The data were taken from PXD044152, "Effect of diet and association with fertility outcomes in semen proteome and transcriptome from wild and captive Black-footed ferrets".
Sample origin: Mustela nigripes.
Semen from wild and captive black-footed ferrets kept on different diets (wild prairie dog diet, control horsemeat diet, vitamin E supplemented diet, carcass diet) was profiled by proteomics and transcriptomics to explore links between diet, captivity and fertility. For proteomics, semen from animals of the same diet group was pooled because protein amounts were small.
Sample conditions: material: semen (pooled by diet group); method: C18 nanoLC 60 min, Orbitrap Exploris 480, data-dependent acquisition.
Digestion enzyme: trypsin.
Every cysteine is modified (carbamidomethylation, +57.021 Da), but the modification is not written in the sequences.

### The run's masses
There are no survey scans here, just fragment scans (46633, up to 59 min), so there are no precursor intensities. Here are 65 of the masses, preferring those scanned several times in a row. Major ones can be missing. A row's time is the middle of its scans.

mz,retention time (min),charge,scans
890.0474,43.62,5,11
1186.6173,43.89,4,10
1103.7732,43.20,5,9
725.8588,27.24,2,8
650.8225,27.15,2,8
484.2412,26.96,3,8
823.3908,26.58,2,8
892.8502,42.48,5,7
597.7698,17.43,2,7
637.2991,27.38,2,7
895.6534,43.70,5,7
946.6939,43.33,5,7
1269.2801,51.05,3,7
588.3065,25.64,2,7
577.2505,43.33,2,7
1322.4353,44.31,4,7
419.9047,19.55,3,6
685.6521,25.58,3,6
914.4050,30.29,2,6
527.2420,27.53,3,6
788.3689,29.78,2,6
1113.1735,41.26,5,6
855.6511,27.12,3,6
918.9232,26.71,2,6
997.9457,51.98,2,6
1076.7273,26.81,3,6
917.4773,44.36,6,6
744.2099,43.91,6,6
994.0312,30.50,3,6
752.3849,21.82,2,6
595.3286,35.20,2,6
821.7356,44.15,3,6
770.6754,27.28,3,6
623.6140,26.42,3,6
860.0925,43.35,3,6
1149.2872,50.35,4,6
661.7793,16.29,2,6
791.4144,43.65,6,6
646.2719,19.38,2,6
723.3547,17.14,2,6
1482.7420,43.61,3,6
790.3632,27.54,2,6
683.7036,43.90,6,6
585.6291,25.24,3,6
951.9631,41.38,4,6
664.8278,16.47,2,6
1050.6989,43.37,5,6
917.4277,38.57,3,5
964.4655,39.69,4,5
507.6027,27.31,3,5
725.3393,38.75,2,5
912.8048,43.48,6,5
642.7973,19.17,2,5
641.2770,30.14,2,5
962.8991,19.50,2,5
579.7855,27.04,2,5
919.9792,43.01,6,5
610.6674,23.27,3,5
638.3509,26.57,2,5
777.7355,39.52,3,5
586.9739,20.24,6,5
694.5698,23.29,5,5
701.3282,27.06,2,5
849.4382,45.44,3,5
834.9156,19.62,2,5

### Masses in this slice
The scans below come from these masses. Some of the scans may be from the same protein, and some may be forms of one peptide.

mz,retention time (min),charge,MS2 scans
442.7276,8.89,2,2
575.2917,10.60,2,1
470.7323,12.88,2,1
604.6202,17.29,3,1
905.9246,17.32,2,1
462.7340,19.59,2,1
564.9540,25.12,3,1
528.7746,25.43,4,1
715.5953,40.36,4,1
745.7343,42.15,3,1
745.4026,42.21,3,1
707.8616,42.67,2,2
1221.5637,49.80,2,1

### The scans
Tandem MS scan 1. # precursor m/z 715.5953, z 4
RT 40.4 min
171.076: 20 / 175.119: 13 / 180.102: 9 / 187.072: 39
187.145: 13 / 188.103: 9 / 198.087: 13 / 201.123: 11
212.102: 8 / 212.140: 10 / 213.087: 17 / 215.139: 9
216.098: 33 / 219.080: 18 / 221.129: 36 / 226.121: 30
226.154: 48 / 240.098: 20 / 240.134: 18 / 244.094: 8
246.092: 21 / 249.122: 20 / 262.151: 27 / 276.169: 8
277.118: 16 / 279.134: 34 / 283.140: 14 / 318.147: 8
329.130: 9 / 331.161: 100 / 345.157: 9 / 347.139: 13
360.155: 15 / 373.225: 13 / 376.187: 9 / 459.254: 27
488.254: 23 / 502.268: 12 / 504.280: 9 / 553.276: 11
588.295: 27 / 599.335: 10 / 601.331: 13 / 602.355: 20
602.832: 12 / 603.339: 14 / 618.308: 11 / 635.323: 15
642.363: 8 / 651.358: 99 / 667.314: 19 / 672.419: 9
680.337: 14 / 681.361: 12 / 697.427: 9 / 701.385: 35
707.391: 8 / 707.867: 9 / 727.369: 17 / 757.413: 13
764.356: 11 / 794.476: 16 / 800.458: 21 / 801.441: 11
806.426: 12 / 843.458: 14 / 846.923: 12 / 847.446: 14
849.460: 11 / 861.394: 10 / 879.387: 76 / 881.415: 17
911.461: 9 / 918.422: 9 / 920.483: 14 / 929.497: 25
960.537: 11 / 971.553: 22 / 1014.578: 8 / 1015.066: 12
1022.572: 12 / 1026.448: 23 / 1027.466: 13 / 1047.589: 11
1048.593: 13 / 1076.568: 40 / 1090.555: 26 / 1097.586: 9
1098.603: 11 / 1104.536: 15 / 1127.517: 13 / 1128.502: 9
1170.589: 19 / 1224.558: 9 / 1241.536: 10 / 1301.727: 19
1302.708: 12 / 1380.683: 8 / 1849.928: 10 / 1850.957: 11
Fragment ions:
b2 187.072
y2-H2O 216.098
y4-H2O²⁺ 221.129
internal-MNT-H2O 329.130
y3 331.161
internal-MNT 347.139
internal-FPD 360.155
internal-PKF 373.225
internal-FEV 376.187
y4 459.254
internal-PDFK 488.254
internal-PKFE 502.268
internal-KFEV 504.280
y5 588.295
internal-PKFEV 601.331
y10²⁺ 602.832
y10²⁺ isotope 603.339
internal-PDFKF 635.323
y11-H2O²⁺ 642.363
y11²⁺ 651.358
y6 701.385
y18³⁺ 727.369
y7 800.458
y14²⁺ 846.923
y8 929.497
y9 1076.568
y18²⁺ 1090.555
b19-H2O²⁺ 1127.517
y11 1301.727
Assignment: ADMNTFPDFKFEDPKFEVIEKPQS - 0.99

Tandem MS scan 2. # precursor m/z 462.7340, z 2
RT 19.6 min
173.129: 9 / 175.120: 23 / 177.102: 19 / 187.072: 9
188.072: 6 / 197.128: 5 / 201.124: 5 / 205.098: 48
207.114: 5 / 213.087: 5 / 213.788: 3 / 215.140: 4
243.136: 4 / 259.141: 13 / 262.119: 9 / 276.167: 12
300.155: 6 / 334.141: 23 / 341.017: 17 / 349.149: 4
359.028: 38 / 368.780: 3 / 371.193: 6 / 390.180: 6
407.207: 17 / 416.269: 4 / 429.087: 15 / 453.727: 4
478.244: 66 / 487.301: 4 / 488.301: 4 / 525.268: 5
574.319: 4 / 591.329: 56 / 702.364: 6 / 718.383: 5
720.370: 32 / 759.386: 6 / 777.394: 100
Fragment ions:
y1 175.120
a2 177.102
internal-GE 187.072
b2 205.098
internal-EL-CO 215.140
internal-EL 243.136
y2-NH3 259.141
y2 276.167
internal-GEL 300.155
b3 334.141
internal-GELA 371.193
y3-NH3 390.180
y3 407.207
parent-H2O²⁺ 453.727
y4 478.244
y5 591.329
y6-H2O 702.364
y6 720.370
y7-H2O 759.386
y7 777.394
Assignment: FGELAMTR - 0.99

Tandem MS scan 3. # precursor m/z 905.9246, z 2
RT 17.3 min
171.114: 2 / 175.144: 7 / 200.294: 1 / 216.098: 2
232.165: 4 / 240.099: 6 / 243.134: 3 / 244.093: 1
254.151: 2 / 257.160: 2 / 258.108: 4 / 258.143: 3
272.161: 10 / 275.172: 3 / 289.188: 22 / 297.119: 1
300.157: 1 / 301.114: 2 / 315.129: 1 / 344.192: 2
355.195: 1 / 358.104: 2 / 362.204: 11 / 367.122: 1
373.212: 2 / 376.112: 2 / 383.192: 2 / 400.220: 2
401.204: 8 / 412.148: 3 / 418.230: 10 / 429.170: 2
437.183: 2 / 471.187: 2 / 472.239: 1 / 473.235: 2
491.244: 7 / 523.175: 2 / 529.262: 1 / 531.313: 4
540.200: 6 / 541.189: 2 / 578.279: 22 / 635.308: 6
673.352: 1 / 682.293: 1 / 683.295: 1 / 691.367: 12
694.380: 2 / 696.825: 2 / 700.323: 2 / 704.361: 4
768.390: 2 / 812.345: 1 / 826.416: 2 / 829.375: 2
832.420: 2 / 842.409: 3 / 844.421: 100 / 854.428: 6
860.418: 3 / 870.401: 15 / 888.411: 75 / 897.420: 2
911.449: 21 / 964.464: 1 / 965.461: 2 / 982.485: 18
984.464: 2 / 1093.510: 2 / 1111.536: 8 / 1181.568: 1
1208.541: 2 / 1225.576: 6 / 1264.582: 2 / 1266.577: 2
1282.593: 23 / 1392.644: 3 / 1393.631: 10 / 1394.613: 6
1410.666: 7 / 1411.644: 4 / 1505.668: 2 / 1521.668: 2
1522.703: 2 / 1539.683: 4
Fragment ions:
internal-EAG-H2O 240.099
b3-H2O 254.151
y2-H2O 257.160
internal-EAG 258.108
y2-NH3 258.143
b3 272.161
y2 275.172
internal-EQG-H2O 297.119
internal-GIE 300.157
internal-GNE 301.114
internal-EQG 315.129
y3-H2O 344.192
y3 362.204
a4 373.212
b4-H2O 383.192
b4 401.204
y4-H2O 473.235
y4 491.244
b5 529.262
y5 578.279
y6-H2O 673.352
b7-NH3 683.295
y6 691.367
y13-H2O²⁺ 696.825
b7 700.323
b8-NH3 812.345
b8 829.375
y7 854.428
parent-NH3²⁺ 897.420
y8 911.449
y9-NH3 965.461
y9 982.485
y10-H2O 1093.510
y10 1111.536
y11-NH3 1208.541
y11 1225.576
y12-H2O 1264.582
y12 1282.593
y13-H2O 1392.644
y13-NH3 1393.631
y14 1539.683
Assignment: TGIEQGNEAGYLSESQK - 0.99

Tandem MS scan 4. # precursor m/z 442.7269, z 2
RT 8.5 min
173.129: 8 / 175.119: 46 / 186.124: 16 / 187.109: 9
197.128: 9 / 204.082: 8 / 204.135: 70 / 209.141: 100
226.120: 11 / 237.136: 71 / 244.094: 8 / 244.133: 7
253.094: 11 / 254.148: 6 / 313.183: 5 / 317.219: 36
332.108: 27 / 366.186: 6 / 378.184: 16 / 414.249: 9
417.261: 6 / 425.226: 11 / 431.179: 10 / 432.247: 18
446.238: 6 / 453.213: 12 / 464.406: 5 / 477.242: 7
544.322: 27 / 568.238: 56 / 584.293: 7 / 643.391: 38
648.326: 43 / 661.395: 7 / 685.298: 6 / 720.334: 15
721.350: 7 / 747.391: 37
Fragment ions:
y2-H2O 186.124
y2-NH3 187.109
y2 204.135
a2 209.141
b2 237.136
y3 317.219
internal-SED 332.108
internal-VSED 431.179
y4 432.247
b4 453.213
b5 568.238
y6 648.326
b7-H2O 720.334
y7 747.391
Assignment: HVSEDLGK - 0.99

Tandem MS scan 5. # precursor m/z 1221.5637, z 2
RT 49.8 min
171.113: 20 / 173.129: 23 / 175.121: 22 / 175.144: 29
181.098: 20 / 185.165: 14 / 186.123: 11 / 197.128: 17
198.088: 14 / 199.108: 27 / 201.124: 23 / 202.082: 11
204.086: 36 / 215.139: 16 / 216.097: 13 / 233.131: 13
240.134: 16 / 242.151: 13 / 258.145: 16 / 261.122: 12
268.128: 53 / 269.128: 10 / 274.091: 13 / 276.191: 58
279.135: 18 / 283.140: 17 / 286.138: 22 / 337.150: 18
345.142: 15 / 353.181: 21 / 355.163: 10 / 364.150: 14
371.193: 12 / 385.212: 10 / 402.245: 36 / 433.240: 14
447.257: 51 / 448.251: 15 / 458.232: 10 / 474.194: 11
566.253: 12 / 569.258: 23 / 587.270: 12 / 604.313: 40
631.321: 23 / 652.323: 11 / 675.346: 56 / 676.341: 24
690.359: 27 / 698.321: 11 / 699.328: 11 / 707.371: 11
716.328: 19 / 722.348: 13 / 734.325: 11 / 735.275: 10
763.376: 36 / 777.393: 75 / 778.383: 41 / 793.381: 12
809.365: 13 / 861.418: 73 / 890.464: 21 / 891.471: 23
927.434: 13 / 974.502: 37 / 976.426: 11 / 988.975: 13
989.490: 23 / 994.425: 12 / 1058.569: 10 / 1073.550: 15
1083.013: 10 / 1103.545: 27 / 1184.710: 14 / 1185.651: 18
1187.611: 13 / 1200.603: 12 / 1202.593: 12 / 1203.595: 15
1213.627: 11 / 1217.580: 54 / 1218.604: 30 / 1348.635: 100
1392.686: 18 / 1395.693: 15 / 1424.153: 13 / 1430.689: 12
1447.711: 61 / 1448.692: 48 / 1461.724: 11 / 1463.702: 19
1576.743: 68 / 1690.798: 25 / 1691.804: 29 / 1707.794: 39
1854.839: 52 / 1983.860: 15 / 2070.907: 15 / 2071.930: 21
Fragment ions:
y1 175.121
a2 215.139
internal-QSE 345.142
b3-H2O 353.181
internal-SEF 364.150
b3 371.193
y3-NH3 385.212
y3 402.245
b4 458.232
b5-H2O 569.258
b5 587.270
y5 604.313
y6 675.346
b6-H2O 716.328
b6 734.325
y7 861.418
y8 974.502
b8-H2O 976.426
b8 994.425
y9 1103.545
y10 1217.580
y11 1348.635
y12-NH3 1430.689
y12 1447.711
y13 1576.743
y14 1707.794
y15 1854.839
y16 1983.860
y17 2070.907
Assignment: ELQSEFMEVMNEIWASDQVR at M+1 - 0.99

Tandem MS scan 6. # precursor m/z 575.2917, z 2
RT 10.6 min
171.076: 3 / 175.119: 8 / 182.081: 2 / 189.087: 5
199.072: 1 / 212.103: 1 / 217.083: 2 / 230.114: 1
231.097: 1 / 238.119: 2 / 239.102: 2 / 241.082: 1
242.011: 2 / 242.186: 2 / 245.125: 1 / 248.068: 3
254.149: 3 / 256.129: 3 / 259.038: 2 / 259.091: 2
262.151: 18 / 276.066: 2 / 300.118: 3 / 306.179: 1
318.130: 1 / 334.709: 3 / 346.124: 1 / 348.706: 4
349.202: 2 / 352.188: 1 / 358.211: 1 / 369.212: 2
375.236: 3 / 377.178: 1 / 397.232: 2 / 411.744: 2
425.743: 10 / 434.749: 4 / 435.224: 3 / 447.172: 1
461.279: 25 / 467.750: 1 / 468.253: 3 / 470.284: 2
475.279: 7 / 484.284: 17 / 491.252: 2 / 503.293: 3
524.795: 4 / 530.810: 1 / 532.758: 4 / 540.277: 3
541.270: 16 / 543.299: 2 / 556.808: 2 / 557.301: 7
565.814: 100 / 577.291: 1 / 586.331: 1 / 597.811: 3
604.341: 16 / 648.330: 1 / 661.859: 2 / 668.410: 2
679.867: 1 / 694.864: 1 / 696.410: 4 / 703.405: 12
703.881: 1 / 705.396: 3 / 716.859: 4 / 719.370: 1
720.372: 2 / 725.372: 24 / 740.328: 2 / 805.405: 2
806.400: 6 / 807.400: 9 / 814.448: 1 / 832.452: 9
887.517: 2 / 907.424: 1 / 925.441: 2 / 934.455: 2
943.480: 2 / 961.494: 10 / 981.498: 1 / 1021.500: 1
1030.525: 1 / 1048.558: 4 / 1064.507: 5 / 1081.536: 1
Fragment ions:
b2-H2O 171.076
y1 175.119
b2 189.087
y2-NH3 245.125
y2 262.151
b3-H2O 300.118
b3 318.130
internal-SEE 346.124
y3-NH3 358.211
y3 375.236
b4 447.172
y4 503.293
y5-H2O 586.331
y5 604.341
y6 703.405
y7-H2O 814.448
y7 832.452
y8-H2O 943.480
y8 961.494
y9-H2O 1030.525
Assignment: TSEEVTQISR - 0.99

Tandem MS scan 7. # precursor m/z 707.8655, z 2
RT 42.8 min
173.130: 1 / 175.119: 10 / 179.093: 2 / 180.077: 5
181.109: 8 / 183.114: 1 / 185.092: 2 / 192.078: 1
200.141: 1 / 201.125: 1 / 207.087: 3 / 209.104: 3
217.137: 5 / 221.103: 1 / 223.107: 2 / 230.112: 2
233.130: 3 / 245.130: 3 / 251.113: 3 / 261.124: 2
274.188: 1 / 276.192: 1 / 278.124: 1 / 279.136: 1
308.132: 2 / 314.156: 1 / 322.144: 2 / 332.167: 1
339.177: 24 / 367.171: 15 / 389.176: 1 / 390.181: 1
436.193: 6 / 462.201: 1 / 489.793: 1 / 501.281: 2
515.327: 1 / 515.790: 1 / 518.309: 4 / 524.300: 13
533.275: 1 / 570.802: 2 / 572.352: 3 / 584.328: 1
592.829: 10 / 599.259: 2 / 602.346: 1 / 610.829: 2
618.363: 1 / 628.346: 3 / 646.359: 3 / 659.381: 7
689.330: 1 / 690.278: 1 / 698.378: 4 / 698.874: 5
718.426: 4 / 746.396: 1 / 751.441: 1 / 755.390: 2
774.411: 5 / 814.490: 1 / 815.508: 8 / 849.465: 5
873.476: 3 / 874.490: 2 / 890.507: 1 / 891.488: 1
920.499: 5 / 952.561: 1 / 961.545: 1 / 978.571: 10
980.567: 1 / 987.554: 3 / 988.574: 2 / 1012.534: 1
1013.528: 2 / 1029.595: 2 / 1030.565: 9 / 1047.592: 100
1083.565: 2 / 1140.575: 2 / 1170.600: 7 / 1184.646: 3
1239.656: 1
Fragment ions:
y1 175.119
a2 217.137
b2 245.130
y2 274.188
b3-H2O 314.156
b3 332.167
y4-NH3 501.281
y4 518.309
y9-H2O²⁺ 533.275
y6 718.426
y7 849.465
y8 920.499
y9 1083.565
y10 1170.600
Assignment: LMSYAMSIPFVR - 0.90

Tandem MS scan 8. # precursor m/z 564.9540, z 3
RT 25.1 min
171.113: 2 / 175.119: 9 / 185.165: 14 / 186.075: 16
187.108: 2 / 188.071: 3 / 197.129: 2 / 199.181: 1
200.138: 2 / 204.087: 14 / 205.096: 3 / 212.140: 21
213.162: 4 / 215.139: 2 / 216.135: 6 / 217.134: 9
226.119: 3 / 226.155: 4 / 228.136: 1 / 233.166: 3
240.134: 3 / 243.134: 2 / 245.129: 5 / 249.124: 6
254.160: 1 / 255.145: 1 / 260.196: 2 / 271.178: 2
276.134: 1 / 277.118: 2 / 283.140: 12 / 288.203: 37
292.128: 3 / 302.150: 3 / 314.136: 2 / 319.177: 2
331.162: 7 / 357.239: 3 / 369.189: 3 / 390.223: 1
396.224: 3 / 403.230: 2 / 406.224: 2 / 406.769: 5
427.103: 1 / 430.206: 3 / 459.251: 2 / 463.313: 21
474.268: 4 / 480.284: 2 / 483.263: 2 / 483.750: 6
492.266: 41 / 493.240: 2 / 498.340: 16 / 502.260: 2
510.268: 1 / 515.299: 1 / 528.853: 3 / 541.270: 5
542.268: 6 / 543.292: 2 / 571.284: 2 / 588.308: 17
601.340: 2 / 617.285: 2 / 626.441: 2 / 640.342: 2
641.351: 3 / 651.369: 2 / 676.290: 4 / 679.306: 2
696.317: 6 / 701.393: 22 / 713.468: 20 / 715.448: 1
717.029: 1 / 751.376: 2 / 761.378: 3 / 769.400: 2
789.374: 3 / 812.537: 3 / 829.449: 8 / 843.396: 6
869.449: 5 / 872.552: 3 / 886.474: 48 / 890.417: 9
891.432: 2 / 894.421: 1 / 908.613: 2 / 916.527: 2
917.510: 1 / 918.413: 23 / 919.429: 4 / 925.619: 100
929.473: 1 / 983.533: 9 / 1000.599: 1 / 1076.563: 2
Compared with scan 1, this peptide measures about 1166.51 Da lighter. The peaks in common include that scan's y3, y4, y5, y6, y9 and y11²⁺.
Fragment ions:
a2 249.124
b2 277.118
y3-NH3 314.136
y3 331.162
y4 459.251
y5-NH3 571.284
y5 588.308
b5 617.285
y11²⁺ 651.369
y6 701.393
y9 1076.563
Assignment: FEDPKFEVIEKPQS - 0.90

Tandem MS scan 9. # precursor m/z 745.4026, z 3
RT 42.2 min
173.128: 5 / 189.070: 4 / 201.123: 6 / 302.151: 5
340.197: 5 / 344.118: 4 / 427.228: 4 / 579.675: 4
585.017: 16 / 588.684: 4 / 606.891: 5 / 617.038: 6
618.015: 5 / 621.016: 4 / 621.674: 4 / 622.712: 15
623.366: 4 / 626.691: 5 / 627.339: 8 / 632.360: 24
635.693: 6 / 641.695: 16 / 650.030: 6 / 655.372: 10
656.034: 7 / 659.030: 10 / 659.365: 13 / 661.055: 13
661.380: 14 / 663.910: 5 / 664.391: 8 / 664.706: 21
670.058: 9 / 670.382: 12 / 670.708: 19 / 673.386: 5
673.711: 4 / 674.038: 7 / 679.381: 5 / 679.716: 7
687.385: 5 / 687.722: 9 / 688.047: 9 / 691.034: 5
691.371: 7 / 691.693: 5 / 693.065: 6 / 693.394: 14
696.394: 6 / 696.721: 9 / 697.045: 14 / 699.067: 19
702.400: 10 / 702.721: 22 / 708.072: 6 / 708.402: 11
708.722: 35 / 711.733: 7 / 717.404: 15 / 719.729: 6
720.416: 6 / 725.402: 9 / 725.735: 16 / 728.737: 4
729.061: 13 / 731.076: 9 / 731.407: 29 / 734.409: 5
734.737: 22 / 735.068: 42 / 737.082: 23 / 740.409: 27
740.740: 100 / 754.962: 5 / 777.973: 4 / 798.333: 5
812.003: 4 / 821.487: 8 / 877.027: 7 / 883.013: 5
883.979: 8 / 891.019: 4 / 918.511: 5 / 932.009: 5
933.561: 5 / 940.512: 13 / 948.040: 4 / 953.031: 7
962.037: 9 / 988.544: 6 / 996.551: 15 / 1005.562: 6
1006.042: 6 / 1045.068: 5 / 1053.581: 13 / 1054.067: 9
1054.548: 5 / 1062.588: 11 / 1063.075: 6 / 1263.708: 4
Fragment ions:
b2 189.070
b3 302.151
y12²⁺ 632.360
y9 996.551
y10 1053.581
y12 1263.708
Assignment: MGLVDQLVDPLGPGLKPAEER - 0.50 / anything else - 0.50

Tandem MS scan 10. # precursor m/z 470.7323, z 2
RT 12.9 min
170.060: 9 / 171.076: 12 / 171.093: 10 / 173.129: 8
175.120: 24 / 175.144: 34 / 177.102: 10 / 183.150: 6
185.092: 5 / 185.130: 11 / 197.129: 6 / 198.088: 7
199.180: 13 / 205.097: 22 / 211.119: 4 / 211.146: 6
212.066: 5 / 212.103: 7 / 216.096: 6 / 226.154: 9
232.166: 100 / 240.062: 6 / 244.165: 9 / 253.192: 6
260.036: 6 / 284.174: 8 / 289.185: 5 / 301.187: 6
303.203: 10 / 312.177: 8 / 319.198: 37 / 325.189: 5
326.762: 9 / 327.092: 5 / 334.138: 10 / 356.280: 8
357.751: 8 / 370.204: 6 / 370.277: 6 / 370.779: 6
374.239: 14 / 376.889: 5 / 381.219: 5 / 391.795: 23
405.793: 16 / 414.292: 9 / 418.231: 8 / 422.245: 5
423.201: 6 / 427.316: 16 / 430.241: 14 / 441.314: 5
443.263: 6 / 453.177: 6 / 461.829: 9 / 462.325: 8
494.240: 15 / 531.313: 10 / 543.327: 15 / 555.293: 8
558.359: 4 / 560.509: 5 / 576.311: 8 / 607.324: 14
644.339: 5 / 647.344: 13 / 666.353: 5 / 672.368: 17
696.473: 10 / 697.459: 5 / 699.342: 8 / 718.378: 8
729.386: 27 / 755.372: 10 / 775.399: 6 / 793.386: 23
Compared with scan 2, the neutral mass is about 16.00 Da heavier. The peaks in common include scan 2's b2, b3 and y1. Moved by the same mass: that scan's y3 to 423.201, y4 to 494.240, y5 to 607.324, y7 to 793.386.
Fragment ions:
y1 175.120
a2 177.102
b2 205.097
b3 334.138
y3 423.201
y4-CH4SO 430.241
y4 494.240
y5-CH4SO 543.327
y5 607.324
y6-CH4SO 672.368
y7-CH4SO 729.386
y7 793.386
Assignment: FGELAM[+15.9949]TR - 0.90

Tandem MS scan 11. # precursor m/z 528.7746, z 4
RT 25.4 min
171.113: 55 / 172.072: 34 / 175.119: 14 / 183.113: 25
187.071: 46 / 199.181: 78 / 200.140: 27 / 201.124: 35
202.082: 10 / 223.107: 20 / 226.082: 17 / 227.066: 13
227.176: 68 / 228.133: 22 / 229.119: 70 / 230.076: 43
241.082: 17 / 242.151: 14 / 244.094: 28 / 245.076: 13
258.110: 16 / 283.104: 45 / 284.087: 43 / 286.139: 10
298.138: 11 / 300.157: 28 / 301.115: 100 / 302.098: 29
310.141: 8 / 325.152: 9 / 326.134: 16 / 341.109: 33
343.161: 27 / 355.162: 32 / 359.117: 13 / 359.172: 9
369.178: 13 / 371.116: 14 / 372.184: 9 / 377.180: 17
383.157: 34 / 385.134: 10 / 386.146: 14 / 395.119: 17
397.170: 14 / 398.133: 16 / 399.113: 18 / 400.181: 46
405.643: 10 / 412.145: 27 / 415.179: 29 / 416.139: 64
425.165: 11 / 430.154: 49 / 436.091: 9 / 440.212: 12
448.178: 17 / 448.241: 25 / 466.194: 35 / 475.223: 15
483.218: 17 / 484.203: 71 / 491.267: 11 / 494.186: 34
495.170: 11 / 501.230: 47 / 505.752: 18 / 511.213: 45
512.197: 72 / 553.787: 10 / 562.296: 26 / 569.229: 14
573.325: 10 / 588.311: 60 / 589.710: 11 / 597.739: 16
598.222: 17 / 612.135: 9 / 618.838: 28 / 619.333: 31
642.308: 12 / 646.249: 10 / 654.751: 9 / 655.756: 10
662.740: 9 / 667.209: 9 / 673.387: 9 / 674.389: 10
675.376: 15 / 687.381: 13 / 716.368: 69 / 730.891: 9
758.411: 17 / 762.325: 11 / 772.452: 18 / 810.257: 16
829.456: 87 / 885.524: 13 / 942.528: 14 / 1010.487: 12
Fragment ions:
b3-H2O 359.172
b3 377.180
y8²⁺ 448.241
y9²⁺ 505.752
y10-NH3²⁺ 553.787
y10²⁺ 562.296
y5 573.325
y11²⁺ 618.838
y12²⁺ 675.376
y6 687.381
y13-NH3²⁺ 730.891
y7 758.411
b6 762.325
y9 1010.487
Assignment: QFTPCQLLIDHANSPNKK at M+1 - 0.90

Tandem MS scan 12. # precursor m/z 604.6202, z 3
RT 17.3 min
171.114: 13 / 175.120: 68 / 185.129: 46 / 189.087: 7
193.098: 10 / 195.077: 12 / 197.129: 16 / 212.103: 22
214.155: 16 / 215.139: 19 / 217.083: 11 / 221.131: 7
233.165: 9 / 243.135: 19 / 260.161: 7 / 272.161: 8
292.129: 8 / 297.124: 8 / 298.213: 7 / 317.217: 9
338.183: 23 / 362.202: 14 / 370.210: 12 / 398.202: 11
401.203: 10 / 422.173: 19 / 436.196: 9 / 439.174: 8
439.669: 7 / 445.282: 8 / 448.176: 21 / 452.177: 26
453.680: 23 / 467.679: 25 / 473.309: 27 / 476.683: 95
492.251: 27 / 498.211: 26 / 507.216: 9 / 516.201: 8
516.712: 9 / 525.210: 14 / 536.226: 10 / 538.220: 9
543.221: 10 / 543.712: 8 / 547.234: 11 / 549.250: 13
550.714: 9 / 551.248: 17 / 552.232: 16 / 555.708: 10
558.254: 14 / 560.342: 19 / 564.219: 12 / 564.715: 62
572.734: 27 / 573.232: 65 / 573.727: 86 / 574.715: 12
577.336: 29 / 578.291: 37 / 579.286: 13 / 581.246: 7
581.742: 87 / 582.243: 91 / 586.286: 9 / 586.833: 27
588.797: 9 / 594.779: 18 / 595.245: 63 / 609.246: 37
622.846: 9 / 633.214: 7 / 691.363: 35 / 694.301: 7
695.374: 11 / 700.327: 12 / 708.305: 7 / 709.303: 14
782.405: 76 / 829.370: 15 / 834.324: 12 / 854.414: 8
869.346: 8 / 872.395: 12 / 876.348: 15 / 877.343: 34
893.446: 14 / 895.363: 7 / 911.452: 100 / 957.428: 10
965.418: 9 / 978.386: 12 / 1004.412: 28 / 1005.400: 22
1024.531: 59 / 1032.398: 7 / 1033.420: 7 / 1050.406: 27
Fragment ions:
b3 272.161
y3 362.202
b4 401.203
b6 586.286
y6 691.363
b7 700.327
b8 829.370
y8 911.452
b10 957.428
Assignment: TGIEQGNEAGYLSESQK at M+1 - 0.90

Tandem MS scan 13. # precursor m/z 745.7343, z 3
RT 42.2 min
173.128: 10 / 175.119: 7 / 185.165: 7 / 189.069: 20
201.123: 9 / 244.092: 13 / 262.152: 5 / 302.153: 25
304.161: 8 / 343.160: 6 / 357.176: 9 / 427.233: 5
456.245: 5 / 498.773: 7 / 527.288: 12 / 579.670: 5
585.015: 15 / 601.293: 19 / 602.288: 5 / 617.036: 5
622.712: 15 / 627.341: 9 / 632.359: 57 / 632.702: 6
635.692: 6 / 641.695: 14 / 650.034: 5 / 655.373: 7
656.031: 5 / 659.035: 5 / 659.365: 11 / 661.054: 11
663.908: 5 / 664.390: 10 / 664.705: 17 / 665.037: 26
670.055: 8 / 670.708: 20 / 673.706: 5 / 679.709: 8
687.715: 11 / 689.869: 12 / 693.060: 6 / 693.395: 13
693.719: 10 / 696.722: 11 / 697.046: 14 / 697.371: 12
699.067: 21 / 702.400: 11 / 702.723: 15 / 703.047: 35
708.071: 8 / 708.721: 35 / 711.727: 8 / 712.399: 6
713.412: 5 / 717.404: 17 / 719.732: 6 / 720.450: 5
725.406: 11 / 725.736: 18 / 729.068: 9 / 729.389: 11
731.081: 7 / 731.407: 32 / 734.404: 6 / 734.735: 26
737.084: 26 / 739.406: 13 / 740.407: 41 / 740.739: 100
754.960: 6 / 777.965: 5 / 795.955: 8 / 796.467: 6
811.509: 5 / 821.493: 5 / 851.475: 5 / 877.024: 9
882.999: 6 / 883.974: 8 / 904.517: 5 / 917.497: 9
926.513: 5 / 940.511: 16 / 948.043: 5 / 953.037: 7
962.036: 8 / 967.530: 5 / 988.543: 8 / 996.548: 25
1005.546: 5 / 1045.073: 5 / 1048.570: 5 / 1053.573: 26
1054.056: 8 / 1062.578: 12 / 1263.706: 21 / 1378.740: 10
Fragment ions:
y1 175.119
b2 189.069
b3 302.153
y2 304.161
internal-VDQ 343.160
internal-DQL 357.176
internal-LVDQ 456.245
y9²⁺ 498.773
y10²⁺ 527.288
y5 601.293
y12²⁺ 632.359
y13²⁺ 689.869
y6 729.389
y14²⁺ 739.406
y15²⁺ 795.955
y17²⁺ 917.497
y9 996.548
y10 1053.573
y12 1263.706
y13 1378.740
Assignment: MGLVDQLVDPLGPGLKPAEER at M+1 - 0.99

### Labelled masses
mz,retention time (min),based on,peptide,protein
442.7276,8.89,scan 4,HVSEDLGK,HADHA
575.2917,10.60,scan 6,TSEEVTQISR,HADHA
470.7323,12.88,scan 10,FGELAM[+15.9949]TR,HADHA
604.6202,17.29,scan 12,TGIEQGNEAGYLSESQK at M+1,HADHA
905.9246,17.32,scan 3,TGIEQGNEAGYLSESQK,HADHA
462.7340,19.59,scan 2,FGELAMTR,HADHA
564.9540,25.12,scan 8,FEDPKFEVIEKPQS,ATP5PF
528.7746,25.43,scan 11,QFTPCQLLIDHANSPNKK at M+1,HADHA
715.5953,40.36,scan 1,ADMNTFPDFKFEDPKFEVIEKPQS,ATP5PF
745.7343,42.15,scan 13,MGLVDQLVDPLGPGLKPAEER at M+1,HADHA
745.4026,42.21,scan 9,MGLVDQLVDPLGPGLKPAEER (only a guess),"HADHA, if the peptide is right"
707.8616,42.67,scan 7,LMSYAMSIPFVR,HADHA
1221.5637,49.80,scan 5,ELQSEFMEVMNEIWASDQVR at M+1,HADHA

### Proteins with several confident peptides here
- Scans 1 and 8: 2 peptides of ATP synthase peripheral stalk subunit F6, mitochondrial (ATP5PF, M3XPJ4, Mustela putorius). These scans cover residues 85-108 of its 108 residues.
- Scans 2, 3, 4, 5, 6, 7, 10, 11, 12 and 13: 8 peptides of Trifunctional enzyme subunit alpha, mitochondrial (HADHA, M3YAX4, Mustela putorius). These scans cover residues 67-86, 112-121, 215-235, 268-279, 310-334, 598-605 and 743-760 of its 763 residues. Scan 9 may belong here too.